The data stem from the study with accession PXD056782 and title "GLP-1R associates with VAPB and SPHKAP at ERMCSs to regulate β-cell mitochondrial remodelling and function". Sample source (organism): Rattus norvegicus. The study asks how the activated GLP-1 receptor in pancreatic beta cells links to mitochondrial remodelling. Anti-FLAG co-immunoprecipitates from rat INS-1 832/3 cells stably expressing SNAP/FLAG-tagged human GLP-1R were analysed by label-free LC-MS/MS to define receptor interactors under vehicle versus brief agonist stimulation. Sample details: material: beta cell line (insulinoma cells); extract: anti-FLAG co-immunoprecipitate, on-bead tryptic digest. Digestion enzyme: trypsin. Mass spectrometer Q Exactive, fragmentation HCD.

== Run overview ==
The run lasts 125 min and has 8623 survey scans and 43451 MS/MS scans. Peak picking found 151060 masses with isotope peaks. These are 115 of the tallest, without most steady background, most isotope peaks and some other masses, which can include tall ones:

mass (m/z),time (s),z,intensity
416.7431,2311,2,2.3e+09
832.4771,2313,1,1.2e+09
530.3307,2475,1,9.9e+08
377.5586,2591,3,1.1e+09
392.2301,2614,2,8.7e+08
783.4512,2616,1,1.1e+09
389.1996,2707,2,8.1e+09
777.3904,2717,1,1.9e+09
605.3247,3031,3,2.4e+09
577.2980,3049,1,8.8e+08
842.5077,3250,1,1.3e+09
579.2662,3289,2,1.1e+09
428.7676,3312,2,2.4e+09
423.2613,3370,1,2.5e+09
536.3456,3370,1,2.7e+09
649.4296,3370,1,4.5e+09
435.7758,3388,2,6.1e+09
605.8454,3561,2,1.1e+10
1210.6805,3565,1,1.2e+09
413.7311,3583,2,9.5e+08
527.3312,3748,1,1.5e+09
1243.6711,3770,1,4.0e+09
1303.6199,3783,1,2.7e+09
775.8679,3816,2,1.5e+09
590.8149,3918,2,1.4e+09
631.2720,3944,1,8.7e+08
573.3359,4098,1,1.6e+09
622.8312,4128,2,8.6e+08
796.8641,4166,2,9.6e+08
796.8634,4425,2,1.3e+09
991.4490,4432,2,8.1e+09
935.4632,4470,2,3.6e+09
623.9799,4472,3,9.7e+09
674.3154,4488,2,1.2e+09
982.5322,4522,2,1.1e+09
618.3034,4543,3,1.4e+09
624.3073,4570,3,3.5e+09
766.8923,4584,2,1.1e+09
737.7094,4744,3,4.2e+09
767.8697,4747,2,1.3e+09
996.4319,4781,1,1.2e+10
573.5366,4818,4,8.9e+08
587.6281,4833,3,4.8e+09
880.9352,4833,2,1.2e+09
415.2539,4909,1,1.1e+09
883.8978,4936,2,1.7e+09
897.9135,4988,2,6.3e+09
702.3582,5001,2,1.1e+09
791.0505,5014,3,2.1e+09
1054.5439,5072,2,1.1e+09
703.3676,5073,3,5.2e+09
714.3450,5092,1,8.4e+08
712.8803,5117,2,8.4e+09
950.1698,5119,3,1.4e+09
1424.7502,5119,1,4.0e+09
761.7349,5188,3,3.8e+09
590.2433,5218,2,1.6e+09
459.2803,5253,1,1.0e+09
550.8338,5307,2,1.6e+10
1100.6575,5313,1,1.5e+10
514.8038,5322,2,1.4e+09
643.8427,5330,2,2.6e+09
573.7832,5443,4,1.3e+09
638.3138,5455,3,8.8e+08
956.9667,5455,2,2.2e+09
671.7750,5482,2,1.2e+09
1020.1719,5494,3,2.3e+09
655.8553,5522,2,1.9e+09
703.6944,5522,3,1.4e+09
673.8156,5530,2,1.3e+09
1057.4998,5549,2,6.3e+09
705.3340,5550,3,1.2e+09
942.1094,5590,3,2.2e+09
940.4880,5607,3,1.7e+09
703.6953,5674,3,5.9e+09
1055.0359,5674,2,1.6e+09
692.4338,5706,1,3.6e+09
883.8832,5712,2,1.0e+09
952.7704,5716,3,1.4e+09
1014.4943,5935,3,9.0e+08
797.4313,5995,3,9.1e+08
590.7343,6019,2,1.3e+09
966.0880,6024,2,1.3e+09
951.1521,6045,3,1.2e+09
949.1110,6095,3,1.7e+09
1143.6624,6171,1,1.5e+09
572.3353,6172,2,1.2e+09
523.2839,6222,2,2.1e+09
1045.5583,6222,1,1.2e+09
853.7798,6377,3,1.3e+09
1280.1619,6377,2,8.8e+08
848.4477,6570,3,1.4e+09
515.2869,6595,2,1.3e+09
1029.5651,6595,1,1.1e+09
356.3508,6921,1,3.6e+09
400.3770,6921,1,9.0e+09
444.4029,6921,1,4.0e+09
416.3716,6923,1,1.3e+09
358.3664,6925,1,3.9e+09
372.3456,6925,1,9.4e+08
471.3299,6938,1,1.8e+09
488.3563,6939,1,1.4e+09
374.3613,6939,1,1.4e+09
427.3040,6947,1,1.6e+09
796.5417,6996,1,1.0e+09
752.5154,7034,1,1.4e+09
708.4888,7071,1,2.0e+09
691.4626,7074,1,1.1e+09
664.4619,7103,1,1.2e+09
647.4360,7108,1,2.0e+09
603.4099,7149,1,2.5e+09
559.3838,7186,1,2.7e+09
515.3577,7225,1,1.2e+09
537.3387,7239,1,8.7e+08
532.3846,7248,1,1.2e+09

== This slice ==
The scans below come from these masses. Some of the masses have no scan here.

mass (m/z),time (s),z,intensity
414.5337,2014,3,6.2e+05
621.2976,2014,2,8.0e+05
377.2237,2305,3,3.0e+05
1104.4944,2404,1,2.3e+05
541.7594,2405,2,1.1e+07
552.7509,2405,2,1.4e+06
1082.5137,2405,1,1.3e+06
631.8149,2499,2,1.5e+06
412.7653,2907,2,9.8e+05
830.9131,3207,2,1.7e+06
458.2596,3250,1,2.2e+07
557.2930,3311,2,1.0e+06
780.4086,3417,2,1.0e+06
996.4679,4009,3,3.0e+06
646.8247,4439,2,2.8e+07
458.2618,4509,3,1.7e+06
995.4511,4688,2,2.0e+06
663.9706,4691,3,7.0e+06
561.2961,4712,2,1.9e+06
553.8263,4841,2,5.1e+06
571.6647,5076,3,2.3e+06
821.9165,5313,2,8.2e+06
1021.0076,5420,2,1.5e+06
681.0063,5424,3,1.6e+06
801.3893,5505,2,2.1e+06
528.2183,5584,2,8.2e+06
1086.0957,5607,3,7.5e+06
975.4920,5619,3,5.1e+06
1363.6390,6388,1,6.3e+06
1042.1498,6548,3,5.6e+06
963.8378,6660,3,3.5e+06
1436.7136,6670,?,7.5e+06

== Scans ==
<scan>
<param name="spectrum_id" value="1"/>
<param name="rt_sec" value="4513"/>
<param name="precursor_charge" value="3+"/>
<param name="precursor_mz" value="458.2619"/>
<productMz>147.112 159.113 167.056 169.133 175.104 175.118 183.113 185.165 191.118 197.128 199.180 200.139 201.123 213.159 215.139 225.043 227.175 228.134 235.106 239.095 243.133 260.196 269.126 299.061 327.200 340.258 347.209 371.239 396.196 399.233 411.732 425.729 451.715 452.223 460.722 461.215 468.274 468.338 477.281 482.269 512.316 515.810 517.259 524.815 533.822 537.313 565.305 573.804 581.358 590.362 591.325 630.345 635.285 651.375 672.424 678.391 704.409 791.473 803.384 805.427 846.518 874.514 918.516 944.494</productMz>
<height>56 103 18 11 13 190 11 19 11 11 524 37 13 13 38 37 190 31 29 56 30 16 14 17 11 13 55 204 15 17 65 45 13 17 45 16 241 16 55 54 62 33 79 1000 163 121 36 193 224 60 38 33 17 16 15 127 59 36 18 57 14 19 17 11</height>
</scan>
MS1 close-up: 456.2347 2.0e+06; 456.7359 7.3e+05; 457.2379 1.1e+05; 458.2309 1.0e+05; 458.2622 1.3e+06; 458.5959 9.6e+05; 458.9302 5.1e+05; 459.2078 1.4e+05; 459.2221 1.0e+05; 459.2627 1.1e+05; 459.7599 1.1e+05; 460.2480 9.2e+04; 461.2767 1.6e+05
Putative IDs:
1) LLLLERPS[Phospho]PVR	98%
Peak annotations:
169.133	int. PV-CO
175.118	y1
197.128	int. PV
199.180	a2
215.139	int. LE-CO
227.175	b2
243.133	int. LE
340.258	b3
347.209	y6-H3PO4^2+
371.239	y3
396.196	y6^2+
399.233	int. LER
411.732	y7-H3PO4^2+
451.715	y7-H2O^2+
460.722	y7^2+
468.274	y8-H3PO4^2+
512.316	int. LLER
517.259	y8^2+
524.815	y9-H3PO4^2+
537.313	y5-H3PO4
573.804	y9^2+
581.358	y10-H3PO4^2+
591.325	b10-NH3^2+
630.345	y10^2+
635.285	y5

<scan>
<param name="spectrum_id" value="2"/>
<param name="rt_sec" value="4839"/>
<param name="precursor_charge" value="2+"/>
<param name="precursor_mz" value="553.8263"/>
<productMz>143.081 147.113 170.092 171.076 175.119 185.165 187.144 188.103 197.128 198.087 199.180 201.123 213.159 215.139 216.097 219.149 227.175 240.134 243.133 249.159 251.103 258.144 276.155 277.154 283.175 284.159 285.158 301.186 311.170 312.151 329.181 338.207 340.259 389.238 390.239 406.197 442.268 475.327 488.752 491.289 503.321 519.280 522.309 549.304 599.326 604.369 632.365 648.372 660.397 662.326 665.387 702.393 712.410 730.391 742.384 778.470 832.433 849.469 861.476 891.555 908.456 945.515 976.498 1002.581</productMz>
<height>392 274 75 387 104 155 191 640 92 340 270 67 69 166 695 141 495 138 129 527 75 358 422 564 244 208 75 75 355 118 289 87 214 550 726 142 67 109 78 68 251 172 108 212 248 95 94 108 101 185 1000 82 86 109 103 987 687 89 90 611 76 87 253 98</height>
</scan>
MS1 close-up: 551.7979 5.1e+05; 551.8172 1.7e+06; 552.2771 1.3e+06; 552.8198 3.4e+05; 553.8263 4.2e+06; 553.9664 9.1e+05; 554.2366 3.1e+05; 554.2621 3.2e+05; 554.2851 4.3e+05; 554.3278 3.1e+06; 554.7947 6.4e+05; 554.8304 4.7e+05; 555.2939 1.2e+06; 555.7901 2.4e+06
Putative IDs:
1) NTLIIYLEK	99%
Peak annotations:
147.113	y1
187.144	int. TL-CO
188.103	a2
197.128	int. TL-H2O
198.087	b2-H2O
199.180	int. LI-CO
215.139	int. TL
216.097	b2
227.175	int. LI
243.133	int. LE
249.159	int. IY-CO
258.144	y2-H2O
276.155	y2
277.154	int. IY
301.186	a3
311.170	b3-H2O
312.151	b3-NH3
329.181	b3
340.259	int. LII
389.238	y3
390.239	int. IIY
406.197	int. YLE
442.268	b4
503.321	int. LIIY
519.280	int. IYLE
665.387	y5
778.470	y6
891.555	y7

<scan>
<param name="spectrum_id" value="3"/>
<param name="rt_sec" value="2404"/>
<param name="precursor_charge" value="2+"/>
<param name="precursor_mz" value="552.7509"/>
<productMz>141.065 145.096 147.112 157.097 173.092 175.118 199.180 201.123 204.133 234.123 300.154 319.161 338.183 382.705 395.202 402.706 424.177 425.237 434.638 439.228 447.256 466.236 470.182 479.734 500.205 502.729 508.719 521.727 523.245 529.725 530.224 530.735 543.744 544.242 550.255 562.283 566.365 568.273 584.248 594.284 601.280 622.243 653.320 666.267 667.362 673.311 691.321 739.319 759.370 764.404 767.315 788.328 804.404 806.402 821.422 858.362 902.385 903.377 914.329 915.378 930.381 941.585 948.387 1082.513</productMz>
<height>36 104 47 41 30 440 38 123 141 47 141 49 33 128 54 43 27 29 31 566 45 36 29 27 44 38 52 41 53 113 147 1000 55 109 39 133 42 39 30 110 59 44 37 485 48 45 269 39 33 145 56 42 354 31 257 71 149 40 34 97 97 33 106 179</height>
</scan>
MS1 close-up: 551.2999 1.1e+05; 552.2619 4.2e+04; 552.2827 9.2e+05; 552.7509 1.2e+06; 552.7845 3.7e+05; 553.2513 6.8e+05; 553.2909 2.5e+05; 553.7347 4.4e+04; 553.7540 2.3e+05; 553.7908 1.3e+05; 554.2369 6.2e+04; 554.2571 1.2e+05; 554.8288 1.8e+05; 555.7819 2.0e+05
Putative IDs:
1) TAQEVDTYR plus a sodium ion in place of a proton (+21.982 Da), site not determined	90%
Peak annotations:
145.096	a2
173.092	b2
175.118	y1
338.183	y2
439.228	y3
543.744	precursor-H2O^2+
544.242	precursor-NH3^2+
653.320	y5
666.267	b6
739.319	a7
767.315	b7
902.385	a8
915.378	y7-NH3
930.381	b8

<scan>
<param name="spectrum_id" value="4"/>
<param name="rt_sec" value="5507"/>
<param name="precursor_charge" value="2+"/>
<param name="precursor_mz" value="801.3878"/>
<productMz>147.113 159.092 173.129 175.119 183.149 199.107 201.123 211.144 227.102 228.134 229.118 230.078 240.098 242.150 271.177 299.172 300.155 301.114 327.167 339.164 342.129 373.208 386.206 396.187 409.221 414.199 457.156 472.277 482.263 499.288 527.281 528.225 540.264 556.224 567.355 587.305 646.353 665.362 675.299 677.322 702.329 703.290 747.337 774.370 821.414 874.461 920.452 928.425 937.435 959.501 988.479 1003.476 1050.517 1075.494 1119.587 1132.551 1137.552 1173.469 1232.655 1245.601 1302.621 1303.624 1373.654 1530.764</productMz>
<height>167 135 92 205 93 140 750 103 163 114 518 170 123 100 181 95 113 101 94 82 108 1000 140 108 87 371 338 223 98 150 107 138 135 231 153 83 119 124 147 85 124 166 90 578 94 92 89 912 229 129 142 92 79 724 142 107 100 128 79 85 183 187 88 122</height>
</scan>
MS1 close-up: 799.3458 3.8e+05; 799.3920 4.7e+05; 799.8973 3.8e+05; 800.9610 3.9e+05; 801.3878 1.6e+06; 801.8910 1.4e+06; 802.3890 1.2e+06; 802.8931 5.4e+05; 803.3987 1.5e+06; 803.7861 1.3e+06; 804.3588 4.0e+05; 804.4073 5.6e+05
Putative IDs:
1) DLAGGIFPEDDVPEK	99%
Peak annotations:
147.113	y1
199.107	int. PE-CO
201.123	a2
227.102	int. PE
228.134	int. GGI
229.118	b2
242.150	int. LAG
299.172	int. LAGG
300.155	b3
339.164	b4-H2O
342.129	int. PED
373.208	y3
386.206	a5
396.187	b5-H2O
414.199	b5
457.156	int. PEDD
472.277	y4
499.288	a6
527.281	b6
556.224	int. PEDDV
587.305	y5
702.329	y6
928.425	y8
1075.494	y9
1245.601	y11
1302.621	y12
1303.624	y12 iso1
1373.654	y13

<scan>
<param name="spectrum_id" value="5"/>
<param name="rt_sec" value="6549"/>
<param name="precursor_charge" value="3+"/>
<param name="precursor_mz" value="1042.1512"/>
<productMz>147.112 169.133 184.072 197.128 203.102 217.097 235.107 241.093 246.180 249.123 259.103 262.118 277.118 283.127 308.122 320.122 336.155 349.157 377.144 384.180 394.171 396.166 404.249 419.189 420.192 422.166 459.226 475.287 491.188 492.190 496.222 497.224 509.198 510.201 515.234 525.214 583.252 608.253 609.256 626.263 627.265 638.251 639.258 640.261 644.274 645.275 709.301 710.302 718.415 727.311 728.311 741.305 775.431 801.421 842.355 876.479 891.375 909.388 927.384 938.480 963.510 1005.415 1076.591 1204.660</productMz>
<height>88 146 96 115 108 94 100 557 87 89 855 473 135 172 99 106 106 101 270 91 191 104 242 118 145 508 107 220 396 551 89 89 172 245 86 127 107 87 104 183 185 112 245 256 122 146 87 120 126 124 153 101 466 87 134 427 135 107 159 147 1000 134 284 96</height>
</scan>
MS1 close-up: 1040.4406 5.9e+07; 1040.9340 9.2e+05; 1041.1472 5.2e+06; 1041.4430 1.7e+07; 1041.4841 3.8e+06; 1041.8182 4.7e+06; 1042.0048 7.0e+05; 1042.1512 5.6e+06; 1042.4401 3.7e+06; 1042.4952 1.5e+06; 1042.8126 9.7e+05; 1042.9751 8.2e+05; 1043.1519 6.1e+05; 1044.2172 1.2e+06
Putative IDs:
1) FNVGEDCPVFDGLFEFCQLSTGGSVASAVK as its M+1 isotope	85%
Peak annotations:
147.112	y1
246.180	y2
262.118	b2
320.122	int. FDG
404.249	y4
419.189	int. VFDG
459.226	int. PVFD
475.287	y5
644.274	b6-H2O
645.275	b6-H2O iso1
718.415	y8
775.431	y9
876.479	y10
963.510	y11
1076.591	y12
1204.660	y13

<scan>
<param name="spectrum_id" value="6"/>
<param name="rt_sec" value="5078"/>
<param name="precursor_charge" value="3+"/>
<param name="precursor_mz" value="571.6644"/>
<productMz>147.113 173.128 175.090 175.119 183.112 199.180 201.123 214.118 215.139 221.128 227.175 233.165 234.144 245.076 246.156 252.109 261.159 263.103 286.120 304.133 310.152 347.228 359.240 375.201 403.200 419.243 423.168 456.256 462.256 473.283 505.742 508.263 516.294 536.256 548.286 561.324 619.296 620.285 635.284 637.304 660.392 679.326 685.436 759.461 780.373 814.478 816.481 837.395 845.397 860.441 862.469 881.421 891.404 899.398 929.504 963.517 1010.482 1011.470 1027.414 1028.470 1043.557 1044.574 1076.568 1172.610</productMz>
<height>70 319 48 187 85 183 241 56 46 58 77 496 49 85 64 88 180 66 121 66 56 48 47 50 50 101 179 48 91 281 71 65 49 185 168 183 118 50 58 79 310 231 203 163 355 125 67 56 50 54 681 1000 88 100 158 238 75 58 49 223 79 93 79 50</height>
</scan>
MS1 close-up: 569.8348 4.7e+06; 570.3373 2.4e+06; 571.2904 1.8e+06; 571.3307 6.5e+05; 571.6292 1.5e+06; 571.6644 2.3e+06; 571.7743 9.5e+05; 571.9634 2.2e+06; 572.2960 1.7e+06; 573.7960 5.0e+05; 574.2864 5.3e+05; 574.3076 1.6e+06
Putative IDs:
1) LILSLEGGYNLHALAK as its M+1 isotope	45%
Peak annotations:
147.113	y1
199.180	a2
201.123	y2-NH3
227.175	b2
929.504	y8
1043.557	y10
1172.610	y11

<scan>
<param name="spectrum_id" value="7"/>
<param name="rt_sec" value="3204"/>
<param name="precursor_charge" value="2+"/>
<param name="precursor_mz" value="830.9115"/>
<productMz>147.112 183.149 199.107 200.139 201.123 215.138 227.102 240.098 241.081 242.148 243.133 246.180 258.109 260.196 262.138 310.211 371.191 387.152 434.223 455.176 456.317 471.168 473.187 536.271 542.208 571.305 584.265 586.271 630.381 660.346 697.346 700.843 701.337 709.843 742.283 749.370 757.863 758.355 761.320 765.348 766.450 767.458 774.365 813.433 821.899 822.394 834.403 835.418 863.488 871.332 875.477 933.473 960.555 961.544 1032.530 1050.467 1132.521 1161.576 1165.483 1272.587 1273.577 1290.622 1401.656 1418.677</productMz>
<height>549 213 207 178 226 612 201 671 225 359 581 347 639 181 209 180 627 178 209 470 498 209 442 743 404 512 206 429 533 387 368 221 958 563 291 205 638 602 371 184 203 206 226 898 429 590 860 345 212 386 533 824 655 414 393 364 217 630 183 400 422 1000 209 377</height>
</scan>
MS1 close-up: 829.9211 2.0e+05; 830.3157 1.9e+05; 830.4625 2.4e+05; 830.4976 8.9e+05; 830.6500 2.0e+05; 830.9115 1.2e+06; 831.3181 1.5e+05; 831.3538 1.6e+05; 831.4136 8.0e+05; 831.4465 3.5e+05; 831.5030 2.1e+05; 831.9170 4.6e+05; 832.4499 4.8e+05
Putative IDs: none found

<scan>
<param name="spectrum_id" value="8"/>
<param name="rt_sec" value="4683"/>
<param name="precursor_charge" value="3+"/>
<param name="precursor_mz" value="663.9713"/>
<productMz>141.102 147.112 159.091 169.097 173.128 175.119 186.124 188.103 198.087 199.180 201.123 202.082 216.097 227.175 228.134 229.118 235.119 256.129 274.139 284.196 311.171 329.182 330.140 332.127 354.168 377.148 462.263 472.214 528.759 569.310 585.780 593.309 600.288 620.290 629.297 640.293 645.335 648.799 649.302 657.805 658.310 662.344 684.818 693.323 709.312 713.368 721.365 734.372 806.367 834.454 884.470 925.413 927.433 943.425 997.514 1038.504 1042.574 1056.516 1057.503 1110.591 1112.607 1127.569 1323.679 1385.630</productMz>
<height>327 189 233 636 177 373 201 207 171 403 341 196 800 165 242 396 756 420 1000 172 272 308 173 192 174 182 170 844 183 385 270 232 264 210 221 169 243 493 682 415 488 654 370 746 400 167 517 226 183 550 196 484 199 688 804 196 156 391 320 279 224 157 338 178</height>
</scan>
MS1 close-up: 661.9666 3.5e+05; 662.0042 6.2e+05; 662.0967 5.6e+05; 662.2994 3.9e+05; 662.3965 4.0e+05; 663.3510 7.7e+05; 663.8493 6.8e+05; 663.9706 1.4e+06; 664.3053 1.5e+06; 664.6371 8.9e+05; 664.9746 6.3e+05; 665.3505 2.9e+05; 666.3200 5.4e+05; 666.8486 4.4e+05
Putative IDs:
1) HPHDIIDDINSGAVECPAS	99%
Peak annotations:
141.102	int. PA-CO
169.097	int. PA
198.087	int. SGA-H2O
199.180	int. II-CO
201.123	int. DI-CO
202.082	int. NS
216.097	int. SGA
227.175	int. II
228.134	int. IN
229.118	int. DI
235.119	b2
256.129	y3-H2O
274.139	y3
330.140	int. NSGA
332.127	int. VEC
354.168	b3-H2O
377.148	y4
472.214	b8^2+
528.759	b9^2+
585.780	b10^2+
600.288	b5
620.290	b11-H2O^2+
629.297	b11^2+
648.799	b12-H2O^2+
649.302	b12-NH3^2+
657.805	b12^2+
658.310	b12^2+ iso1
684.818	b13-NH3^2+
693.323	b13^2+
713.368	b6
925.413	b8-H2O
943.425	b8
1038.504	b9-H2O
1056.516	b9
1385.630	b13

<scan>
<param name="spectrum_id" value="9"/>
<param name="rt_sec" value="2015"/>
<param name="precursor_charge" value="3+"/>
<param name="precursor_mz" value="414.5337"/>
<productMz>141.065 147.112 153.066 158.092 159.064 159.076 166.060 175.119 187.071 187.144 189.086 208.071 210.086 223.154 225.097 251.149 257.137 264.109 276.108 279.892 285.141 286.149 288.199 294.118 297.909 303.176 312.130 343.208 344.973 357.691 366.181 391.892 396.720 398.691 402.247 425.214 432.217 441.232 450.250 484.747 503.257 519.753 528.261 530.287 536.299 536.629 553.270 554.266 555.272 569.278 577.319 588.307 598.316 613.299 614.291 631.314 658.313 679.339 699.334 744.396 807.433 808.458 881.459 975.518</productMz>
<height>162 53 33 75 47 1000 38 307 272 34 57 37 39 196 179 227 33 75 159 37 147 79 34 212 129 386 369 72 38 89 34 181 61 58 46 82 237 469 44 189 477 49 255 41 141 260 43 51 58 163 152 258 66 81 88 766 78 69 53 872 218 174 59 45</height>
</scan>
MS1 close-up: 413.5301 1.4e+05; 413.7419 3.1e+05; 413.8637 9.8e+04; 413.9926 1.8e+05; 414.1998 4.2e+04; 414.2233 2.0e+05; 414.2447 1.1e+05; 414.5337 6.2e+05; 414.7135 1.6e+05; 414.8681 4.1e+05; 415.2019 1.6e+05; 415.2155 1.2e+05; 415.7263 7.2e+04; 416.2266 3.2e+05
Putative IDs:
1) DASSHLQAEQR	99%
Peak annotations:
158.092	y1-NH3
159.076	a2
175.119	y1
187.071	b2
223.154	int. HL-CO
225.097	int. SH
251.149	int. HL
286.149	y2-NH3
294.118	int. SSH-H2O
303.176	y2
312.130	int. SSH
425.214	int. SSHL
432.217	y3
441.232	y7^2+
484.747	y8^2+
503.257	y4
519.753	y9-NH3^2+
528.261	y9^2+
555.272	y10-NH3^2+
613.299	y5-H2O
614.291	y5-NH3
631.314	y5
744.396	y6
881.459	y7

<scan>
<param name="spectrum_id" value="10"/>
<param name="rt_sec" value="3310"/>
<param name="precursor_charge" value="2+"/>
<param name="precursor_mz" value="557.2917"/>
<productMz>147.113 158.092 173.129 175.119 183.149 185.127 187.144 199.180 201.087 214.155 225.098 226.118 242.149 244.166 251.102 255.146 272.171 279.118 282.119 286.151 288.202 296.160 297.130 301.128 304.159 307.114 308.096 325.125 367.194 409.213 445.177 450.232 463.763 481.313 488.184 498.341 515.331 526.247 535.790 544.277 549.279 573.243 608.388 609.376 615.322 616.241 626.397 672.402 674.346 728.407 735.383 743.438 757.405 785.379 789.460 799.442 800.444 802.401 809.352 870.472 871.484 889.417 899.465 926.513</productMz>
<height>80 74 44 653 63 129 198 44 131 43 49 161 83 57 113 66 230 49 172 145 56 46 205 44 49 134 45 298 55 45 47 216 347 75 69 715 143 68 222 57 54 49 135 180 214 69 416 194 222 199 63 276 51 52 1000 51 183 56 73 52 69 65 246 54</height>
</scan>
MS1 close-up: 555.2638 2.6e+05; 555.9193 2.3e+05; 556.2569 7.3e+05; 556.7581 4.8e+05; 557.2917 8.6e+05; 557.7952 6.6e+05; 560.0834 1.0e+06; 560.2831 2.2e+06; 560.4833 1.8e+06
Putative IDs:
1) [Carbamyl]-GSHYQPILR	90%
Peak annotations:
158.092	y1-NH3
175.119	y1
225.098	int. SH
226.118	int. QP
288.202	y2
297.130	a3
301.128	int. HY
307.114	b3-H2O
325.125	b3
463.763	y7^2+
481.313	y4-NH3
488.184	b4
498.341	y4
609.376	y5-NH3
616.241	b5
626.397	y5
789.460	y6
809.352	b7-NH3
926.513	y7

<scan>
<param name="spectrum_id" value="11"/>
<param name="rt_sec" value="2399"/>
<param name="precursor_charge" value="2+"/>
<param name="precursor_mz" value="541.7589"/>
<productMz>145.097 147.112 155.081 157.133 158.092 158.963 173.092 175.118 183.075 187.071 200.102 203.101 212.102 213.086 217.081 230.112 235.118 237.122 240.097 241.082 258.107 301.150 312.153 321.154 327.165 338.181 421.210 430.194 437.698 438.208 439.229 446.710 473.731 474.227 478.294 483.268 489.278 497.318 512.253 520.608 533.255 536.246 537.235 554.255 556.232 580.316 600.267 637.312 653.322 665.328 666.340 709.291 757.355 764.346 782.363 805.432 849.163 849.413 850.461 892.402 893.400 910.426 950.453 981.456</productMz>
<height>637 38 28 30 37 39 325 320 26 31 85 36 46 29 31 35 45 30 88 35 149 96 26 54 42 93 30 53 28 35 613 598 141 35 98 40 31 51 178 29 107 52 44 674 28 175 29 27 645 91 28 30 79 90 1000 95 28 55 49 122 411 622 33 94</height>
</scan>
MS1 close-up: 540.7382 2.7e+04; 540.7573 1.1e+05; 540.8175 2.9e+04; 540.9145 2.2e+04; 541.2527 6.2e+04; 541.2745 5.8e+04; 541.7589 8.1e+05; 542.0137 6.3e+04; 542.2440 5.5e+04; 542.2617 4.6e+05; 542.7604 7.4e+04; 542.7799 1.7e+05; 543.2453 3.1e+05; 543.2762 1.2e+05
Compared with scan 3, the neutral mass is about 21.98 Da lighter. Recurring here: scan 3's b2, y1, y2, y3 and y5.
Putative IDs:
1) TAQEVDTYR	99%
Peak annotations:
145.097	a2
155.081	b2-H2O
158.092	y1-NH3
173.092	b2
175.118	y1
200.102	int. AQ
217.081	int. DT
230.112	int. QE-CO
240.097	int. QE-H2O
258.107	int. QE
301.150	b3
321.154	y2-NH3
327.165	y5^2+
338.181	y2
430.194	b4
439.229	y3
446.710	y7-H2O^2+
536.246	y4-H2O
554.255	y4
653.322	y5
782.363	y6
893.400	y7-NH3
910.426	y7
981.456	y8

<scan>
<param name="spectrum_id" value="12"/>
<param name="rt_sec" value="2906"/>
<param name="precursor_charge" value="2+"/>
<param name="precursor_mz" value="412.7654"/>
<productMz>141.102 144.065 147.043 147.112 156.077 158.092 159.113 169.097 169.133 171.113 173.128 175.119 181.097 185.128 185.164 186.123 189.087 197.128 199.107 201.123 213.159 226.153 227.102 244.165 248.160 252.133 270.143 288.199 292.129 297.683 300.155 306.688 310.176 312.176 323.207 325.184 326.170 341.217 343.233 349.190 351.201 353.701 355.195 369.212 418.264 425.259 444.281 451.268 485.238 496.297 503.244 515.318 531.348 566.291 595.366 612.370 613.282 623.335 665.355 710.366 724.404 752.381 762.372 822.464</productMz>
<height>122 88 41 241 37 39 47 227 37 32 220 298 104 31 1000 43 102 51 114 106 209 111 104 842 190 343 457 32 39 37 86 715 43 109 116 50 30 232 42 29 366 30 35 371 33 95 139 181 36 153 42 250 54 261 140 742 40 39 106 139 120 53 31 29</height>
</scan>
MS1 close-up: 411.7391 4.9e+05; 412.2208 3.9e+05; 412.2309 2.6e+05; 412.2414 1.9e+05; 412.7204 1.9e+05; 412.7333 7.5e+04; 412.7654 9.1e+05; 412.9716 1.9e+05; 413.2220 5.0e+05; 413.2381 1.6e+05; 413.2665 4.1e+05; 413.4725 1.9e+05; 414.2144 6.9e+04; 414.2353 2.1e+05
Putative IDs:
1) VIPATVPK	99%
Peak annotations:
141.102	int. PA-CO
147.112	y1
169.097	int. PA
169.133	int. VP-CO
173.128	int. TV-CO
185.164	a2
197.128	int. VP
201.123	int. TV
213.159	b2
226.153	y2-H2O
244.165	y2
252.133	int. PAT-H2O
270.143	int. PAT
297.683	y6-H2O^2+
306.688	y6^2+
343.233	y3
369.212	int. PATV
444.281	y4
515.318	y5
612.370	y6
Looks chimeric with: DTGKTPVEPEVAIHR (4+, m/z 412.97): y1 175.119, y2 312.176, y3 425.259, y4 496.297, b5 503.244, y5 595.366, y6 724.404

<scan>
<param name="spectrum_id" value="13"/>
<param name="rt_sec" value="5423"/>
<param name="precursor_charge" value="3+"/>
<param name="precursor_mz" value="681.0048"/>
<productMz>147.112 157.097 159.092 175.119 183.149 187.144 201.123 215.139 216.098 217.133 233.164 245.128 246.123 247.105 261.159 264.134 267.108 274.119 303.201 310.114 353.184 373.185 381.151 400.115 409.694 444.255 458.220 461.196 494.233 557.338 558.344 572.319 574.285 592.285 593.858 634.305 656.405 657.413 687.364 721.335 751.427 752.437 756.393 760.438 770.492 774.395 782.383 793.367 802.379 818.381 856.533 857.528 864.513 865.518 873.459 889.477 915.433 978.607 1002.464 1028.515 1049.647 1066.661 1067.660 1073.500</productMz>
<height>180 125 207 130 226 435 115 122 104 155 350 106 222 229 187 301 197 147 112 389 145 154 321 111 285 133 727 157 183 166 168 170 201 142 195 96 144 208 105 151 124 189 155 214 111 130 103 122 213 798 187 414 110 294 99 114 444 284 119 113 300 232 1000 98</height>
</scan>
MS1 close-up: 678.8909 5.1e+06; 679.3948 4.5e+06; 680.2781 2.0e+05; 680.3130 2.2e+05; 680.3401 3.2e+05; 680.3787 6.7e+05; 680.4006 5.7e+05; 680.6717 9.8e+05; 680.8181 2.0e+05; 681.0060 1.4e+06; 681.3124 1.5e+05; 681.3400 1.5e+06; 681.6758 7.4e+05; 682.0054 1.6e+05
Putative IDs:
1) SPFEIISPPASPPEMTGQR	99%
Peak annotations:
157.097	a2
175.119	y1
353.184	int. SPPA
409.694	y7^2+
458.220	y8^2+
461.196	b4
574.285	b5
592.285	y5
634.305	y12^2+
687.364	b6
721.335	y6
756.393	b7-H2O
774.395	b7
818.381	y7
915.433	y8
1002.464	y9
1073.500	y10

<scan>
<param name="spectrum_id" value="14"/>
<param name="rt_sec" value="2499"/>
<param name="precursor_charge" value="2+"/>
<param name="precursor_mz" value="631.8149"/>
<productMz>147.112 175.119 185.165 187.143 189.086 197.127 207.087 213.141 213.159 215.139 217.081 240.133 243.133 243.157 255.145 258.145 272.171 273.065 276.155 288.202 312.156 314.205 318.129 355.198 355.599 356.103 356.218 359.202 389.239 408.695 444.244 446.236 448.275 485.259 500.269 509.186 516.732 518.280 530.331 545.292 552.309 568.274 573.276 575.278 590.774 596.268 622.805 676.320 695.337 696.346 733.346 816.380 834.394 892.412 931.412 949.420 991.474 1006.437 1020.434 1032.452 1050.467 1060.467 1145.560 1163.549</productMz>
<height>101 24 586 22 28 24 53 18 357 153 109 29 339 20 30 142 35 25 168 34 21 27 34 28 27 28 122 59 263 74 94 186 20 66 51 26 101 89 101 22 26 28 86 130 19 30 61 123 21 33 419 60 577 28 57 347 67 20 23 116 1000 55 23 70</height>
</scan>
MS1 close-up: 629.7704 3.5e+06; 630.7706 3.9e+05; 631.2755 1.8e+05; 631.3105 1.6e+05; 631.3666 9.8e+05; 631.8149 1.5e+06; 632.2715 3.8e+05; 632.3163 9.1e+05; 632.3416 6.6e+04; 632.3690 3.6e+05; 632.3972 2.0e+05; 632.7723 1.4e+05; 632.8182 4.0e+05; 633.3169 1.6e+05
Putative IDs:
1) VLTDTGTESSPR	99%
Peak annotations:
175.119	y1
185.165	a2
187.143	int. LT-CO
189.086	int. TD-CO
197.127	int. LT-H2O
213.159	b2
215.139	int. LT
217.081	int. TD
255.145	y2-NH3
272.171	y2
314.205	b3
318.129	int. TDT
359.202	y3
408.695	y8-H2O^2+
446.236	y4
516.732	y10-H2O^2+
573.276	y11-H2O^2+
575.278	y5
622.805	precursor-H2O^2+
676.320	y6
733.346	y7
816.380	y8-H2O
834.394	y8
931.412	y9-H2O
949.420	y9
1032.452	y10-H2O
1050.467	y10
1163.549	y11

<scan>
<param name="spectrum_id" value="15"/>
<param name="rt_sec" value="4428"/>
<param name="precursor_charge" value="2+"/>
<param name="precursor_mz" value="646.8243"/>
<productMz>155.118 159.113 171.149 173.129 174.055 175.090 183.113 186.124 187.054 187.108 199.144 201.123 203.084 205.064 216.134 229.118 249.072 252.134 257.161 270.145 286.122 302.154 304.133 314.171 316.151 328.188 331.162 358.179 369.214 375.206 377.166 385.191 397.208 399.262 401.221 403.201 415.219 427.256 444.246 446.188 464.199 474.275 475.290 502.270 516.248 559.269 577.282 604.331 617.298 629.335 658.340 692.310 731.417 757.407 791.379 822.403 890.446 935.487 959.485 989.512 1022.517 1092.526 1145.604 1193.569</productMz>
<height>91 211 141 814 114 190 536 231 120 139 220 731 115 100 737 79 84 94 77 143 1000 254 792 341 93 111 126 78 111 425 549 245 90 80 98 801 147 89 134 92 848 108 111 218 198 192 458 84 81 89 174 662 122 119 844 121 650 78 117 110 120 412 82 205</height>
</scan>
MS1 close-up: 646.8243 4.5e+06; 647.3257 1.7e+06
Putative IDs:
1) VTCVVVDISKDD	99%
Peak annotations:
171.149	int. VV-CO
173.129	a2
175.090	int. CV-CO
183.113	b2-H2O
187.054	int. TC-H2O
199.144	int. VV
201.123	b2
203.084	int. CV
205.064	int. TC
216.134	int. SK
229.118	int. DI
249.072	y2
286.122	b3-H2O
302.154	int. CVV
304.133	b3
314.171	int. VVD
316.151	int. DIS
328.188	int. VDI
331.162	int. SKD
375.206	a4
377.166	y3
385.191	b4-H2O
401.221	int. CVVV
403.201	b4
415.219	int. VDIS
427.256	int. VVDI
444.246	int. DISK
446.188	y4-H2O
464.199	y4
474.275	a5
502.270	b5
559.269	y5-H2O
577.282	y5
692.310	y6
791.379	y7
890.446	y8
989.512	y9
1092.526	y10
1193.569	y11

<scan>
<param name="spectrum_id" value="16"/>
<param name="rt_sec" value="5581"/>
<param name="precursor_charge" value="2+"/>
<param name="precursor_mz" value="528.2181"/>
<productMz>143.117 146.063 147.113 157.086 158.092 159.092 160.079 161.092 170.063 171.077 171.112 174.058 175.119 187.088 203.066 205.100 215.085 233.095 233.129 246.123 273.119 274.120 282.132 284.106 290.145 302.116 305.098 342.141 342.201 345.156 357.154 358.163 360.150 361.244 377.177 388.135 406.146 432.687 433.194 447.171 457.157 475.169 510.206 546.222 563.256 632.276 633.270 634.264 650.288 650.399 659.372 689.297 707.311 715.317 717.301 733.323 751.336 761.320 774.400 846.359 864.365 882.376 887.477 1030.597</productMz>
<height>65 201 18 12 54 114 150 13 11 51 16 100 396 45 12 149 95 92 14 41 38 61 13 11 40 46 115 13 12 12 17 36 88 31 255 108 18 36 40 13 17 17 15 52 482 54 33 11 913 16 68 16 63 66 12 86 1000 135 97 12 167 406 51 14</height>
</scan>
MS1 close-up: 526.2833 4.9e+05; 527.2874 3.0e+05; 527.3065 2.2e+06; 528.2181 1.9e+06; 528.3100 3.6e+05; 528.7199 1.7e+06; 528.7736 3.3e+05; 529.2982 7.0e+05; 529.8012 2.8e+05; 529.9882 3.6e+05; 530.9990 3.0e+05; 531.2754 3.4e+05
Putative IDs:
1) [Acetyl]-MMTSWSDR	99%
Peak annotations:
146.063	a1
158.092	y1-NH3
159.092	W immonium
174.058	b1
175.119	y1
203.066	int. SD
205.100	int. MT-CO
215.085	int. MT-H2O
233.095	int. MT
246.123	int. SW-CO
273.119	y2-NH3
274.120	int. SW
282.132	y4^2+
290.145	y2
305.098	b2
360.150	y3-NH3
377.177	y3
388.135	b3-H2O
406.146	b3
432.687	y7-H2O^2+
475.169	b4-H2O
563.256	y4
632.276	y5-H2O
650.288	y5
733.323	y6-H2O
751.336	y6
864.365	y7-H2O
882.376	y7

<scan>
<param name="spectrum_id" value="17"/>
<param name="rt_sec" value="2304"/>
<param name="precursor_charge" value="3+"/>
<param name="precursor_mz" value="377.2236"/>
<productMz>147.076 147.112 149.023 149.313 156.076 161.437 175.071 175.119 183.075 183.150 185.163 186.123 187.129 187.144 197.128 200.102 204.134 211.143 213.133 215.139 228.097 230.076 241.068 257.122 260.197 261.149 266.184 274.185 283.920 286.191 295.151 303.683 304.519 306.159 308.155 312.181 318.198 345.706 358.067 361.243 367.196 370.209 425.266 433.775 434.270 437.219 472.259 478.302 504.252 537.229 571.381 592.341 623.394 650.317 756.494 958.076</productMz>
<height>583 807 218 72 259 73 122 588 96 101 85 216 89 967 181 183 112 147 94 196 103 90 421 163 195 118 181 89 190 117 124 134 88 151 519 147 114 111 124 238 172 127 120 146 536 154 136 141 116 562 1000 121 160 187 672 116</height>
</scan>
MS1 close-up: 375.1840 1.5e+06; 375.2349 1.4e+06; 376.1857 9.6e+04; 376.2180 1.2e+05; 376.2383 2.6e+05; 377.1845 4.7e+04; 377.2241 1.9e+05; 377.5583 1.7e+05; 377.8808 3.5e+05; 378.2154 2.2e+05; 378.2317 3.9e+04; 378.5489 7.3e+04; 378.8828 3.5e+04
Putative IDs:
1) SSAQGKPLTLK	99%
Peak annotations:
147.076	a2
147.112	y1
175.071	b2
228.097	b3-H2O
257.122	int. AQG
260.197	y2
286.191	y5^2+
361.243	y3
433.775	y8-H2O^2+
434.270	y8-NH3^2+
478.302	y9^2+
571.381	y5
756.494	y7

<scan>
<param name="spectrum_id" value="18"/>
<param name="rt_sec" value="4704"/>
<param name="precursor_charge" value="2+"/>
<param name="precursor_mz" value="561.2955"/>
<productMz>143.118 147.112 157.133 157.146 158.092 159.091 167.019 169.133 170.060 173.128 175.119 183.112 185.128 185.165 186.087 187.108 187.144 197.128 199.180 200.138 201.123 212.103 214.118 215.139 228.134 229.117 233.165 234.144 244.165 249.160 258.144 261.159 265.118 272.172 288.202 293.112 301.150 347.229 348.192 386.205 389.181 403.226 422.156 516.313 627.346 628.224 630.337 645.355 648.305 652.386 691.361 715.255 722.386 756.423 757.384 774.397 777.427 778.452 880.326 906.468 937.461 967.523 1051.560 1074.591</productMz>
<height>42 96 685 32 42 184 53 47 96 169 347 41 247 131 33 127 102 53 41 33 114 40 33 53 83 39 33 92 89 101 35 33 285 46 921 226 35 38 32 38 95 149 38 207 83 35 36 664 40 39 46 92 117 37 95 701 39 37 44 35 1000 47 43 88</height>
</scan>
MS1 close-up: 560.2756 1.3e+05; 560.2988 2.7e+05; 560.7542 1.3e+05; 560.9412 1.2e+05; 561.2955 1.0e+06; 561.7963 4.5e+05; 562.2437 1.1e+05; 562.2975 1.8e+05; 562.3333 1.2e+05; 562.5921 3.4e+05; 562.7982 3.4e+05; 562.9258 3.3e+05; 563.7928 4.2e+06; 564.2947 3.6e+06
Putative IDs:
1) ALYEELDLR	99%
Peak annotations:
157.133	a2
158.092	y1-NH3
175.119	y1
185.128	b2
201.123	int. LD-CO
229.117	int. LD
265.118	int. YE-CO
288.202	y2
293.112	int. YE
348.192	b3
386.205	y3-NH3
403.226	y3
422.156	int. YEE
516.313	y4
627.346	y5-H2O
645.355	y5
774.397	y6
937.461	y7

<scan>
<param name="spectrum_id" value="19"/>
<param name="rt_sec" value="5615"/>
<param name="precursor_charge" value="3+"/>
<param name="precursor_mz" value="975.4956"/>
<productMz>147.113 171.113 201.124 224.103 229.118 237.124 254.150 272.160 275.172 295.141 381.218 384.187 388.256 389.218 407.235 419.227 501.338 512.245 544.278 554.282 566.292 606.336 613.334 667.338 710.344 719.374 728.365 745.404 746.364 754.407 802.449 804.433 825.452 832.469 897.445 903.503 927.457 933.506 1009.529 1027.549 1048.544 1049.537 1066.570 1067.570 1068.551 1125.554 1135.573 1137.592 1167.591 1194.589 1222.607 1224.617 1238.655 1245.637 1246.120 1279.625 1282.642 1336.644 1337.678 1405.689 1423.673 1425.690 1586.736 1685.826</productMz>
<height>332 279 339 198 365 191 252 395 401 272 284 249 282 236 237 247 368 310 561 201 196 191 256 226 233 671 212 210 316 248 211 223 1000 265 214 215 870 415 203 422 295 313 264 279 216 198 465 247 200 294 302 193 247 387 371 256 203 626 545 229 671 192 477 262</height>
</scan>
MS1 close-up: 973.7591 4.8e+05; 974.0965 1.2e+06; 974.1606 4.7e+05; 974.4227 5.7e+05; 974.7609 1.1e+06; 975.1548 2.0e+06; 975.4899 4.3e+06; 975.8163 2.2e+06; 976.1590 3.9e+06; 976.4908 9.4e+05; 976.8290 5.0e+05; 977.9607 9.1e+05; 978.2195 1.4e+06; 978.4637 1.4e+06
Putative IDs:
1) IGTYTGPLQHGIVYSGGSSDTICDLLGAK as its M+1 isotope	90%
Peak annotations:
147.113	y1
171.113	b2
201.124	y2-NH3
229.118	int. DL
254.150	b3-H2O
272.160	b3
275.172	y3
388.256	y4
501.338	y5
554.282	b11-H2O^2+
719.374	y7
832.469	y8
933.506	y9
1048.544	y10
1068.551	b10
1125.554	b11
1135.573	y11
1194.589	y24^2+
1222.607	y12
1238.655	b12
1279.625	y13
1336.644	y14
1405.689	y28^2+
1423.673	y15
1586.736	y16
1685.826	y17

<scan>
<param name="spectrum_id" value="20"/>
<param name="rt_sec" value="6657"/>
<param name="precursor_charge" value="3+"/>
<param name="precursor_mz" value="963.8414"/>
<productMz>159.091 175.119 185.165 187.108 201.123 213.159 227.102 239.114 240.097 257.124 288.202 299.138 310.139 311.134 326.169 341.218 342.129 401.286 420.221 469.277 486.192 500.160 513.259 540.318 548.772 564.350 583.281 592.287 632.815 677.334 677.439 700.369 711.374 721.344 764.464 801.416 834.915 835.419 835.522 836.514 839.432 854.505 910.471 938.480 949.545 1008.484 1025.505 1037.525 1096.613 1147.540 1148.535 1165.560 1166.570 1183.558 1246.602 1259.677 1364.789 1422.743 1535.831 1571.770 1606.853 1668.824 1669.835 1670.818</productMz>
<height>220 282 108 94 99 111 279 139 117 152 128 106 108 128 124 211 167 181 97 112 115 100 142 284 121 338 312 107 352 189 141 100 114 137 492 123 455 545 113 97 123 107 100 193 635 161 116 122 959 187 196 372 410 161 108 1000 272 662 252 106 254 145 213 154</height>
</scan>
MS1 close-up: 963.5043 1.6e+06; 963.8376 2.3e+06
Putative IDs:
1) LVQQAGNQADASVALYYFNASLYLLR as its M+1 isotope	99%
Peak annotations:
175.119	y1
185.165	a2
187.108	int. SV
201.123	int. SL
213.159	b2
257.124	int. QQ
288.202	y2
341.218	b3
401.286	y3
469.277	b4
540.318	b5
564.350	y4
677.439	y5
711.374	b7
764.464	y6
839.432	b8
910.471	b9
949.545	y8
1008.484	b10-NH3
1025.505	b10
1096.613	y9
1165.560	b12-H2O
1166.570	y21-NH3^2+
1183.558	b12
1259.677	y10
1422.743	y11
1535.831	y12
1606.853	y13

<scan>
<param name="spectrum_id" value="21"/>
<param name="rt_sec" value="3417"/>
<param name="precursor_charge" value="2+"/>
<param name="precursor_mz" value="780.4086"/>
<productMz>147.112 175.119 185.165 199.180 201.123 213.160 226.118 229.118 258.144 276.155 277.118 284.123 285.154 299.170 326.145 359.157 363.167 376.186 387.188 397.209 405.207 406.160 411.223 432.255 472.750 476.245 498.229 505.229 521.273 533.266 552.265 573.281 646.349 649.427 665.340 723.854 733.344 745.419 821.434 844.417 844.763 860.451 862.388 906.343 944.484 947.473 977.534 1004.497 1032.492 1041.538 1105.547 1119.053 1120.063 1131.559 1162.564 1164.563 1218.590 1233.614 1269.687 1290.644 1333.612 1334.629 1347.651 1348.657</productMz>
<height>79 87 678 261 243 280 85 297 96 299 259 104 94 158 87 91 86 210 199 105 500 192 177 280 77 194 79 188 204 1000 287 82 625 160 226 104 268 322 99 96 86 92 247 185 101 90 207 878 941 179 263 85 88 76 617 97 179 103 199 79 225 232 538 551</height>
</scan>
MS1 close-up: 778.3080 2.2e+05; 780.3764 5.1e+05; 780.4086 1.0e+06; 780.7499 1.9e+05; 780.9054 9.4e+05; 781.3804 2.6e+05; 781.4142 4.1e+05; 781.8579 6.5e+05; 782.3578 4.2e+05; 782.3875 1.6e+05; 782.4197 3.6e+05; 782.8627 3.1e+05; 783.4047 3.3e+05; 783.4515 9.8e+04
Putative IDs:
1) LVGGAGTGSDVLGAGNSK	99%
Peak annotations:
147.112	y1
185.165	a2
213.160	b2
285.154	int. VGGA
299.170	int. LGAG
359.157	int. GSDV
405.207	y4
476.245	y5
533.266	y6
573.281	y13-NH3^2+
646.349	y7
723.854	y17^2+
745.419	y8
860.451	y9
947.473	y10
1004.497	y11
1105.547	y12
1162.564	y13
1233.614	y14
1347.651	y16
1348.657	y16 iso1

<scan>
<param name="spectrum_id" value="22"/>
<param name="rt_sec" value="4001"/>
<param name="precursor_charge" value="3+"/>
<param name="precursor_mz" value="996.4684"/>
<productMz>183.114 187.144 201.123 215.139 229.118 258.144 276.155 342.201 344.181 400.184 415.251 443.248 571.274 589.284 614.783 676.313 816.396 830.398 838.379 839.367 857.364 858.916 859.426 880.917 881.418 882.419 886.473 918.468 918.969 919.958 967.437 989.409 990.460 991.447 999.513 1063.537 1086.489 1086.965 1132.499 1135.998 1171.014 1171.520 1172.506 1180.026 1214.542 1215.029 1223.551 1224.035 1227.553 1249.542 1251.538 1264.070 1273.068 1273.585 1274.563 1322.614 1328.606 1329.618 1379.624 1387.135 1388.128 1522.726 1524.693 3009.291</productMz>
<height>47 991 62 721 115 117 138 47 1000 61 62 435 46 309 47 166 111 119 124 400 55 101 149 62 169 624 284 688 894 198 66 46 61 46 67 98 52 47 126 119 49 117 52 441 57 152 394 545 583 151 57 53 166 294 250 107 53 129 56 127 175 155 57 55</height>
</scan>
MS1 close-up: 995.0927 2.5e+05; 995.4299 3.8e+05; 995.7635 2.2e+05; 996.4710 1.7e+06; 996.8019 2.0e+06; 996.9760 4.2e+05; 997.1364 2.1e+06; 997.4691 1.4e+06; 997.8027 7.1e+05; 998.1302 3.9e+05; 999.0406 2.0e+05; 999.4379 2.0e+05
Putative IDs: not identified

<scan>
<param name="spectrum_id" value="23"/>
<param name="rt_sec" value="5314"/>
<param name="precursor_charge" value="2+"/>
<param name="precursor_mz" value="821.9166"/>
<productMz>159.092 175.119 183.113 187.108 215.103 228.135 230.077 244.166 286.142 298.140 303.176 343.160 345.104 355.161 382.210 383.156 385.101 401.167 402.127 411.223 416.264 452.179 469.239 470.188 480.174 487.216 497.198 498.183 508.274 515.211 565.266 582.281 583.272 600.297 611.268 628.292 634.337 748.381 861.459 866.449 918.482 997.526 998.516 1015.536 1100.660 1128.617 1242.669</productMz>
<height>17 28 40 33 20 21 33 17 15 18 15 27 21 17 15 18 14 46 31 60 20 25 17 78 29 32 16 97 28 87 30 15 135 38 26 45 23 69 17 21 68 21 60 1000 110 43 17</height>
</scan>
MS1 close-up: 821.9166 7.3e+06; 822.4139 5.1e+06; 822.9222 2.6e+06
Putative IDs:
1) IGDDNLPGINSMLQR	99%
Peak annotations:
175.119	y1
228.135	int. NL
230.077	int. DN
286.142	b3
303.176	y2
343.160	int. DNL
345.104	int. DDN
382.210	int. NLPG
383.156	b4-H2O
401.167	b4
402.127	int. GDDN
416.264	y3
469.239	int. PGINS
487.216	a5
497.198	b5-H2O
498.183	b5-NH3
508.274	y9^2+
515.211	b5
600.297	a6
611.268	b6-NH3
628.292	b6
634.337	y5
748.381	y6
861.459	y7
918.482	y8
997.526	y9-H2O
998.516	y9-NH3
1015.536	y9
1128.617	y10
1242.669	y11

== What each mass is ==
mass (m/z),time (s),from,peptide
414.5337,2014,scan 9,DASSHLQAEQR
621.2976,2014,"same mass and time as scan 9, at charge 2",DASSHLQAEQR
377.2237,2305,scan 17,SSAQGKPLTLK
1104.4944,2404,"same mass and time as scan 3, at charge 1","TAQEVDTYR and a sodium ion in place of a proton (+21.982 Da), position not fixed by the fragments"
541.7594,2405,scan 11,TAQEVDTYR
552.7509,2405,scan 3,TAQEVDTYR + a sodium ion in place of a proton (+21.982 Da) (site open)
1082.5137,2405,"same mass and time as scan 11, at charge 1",TAQEVDTYR
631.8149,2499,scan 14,VLTDTGTESSPR
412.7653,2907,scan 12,VIPATVPK
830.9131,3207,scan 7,unknown
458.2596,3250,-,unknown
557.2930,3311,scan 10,[Carbamyl]-GSHYQPILR
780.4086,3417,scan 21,LVGGAGTGSDVLGAGNSK
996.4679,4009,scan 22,unknown
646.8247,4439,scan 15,VTCVVVDISKDD
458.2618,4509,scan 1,LLLLERPS[Phospho]PVR
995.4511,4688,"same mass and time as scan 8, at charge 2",HPHDIIDDINSGAVECPAS
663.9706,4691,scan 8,HPHDIIDDINSGAVECPAS
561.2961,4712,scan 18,ALYEELDLR
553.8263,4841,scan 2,NTLIIYLEK
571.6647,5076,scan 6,LILSLEGGYNLHALAK as its M+1 isotope (only a guess)
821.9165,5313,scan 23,IGDDNLPGINSMLQR
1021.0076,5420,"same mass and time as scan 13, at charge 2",SPFEIISPPASPPEMTGQR
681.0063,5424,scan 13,SPFEIISPPASPPEMTGQR
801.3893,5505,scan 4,DLAGGIFPEDDVPEK
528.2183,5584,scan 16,[Acetyl]-MMTSWSDR
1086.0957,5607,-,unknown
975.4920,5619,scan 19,IGTYTGPLQHGIVYSGGSSDTICDLLGAK as its M+1 isotope
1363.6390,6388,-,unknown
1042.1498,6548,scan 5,FNVGEDCPVFDGLFEFCQLSTGGSVASAVK as its M+1 isotope
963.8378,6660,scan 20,LVQQAGNQADASVALYYFNASLYLLR as its M+1 isotope
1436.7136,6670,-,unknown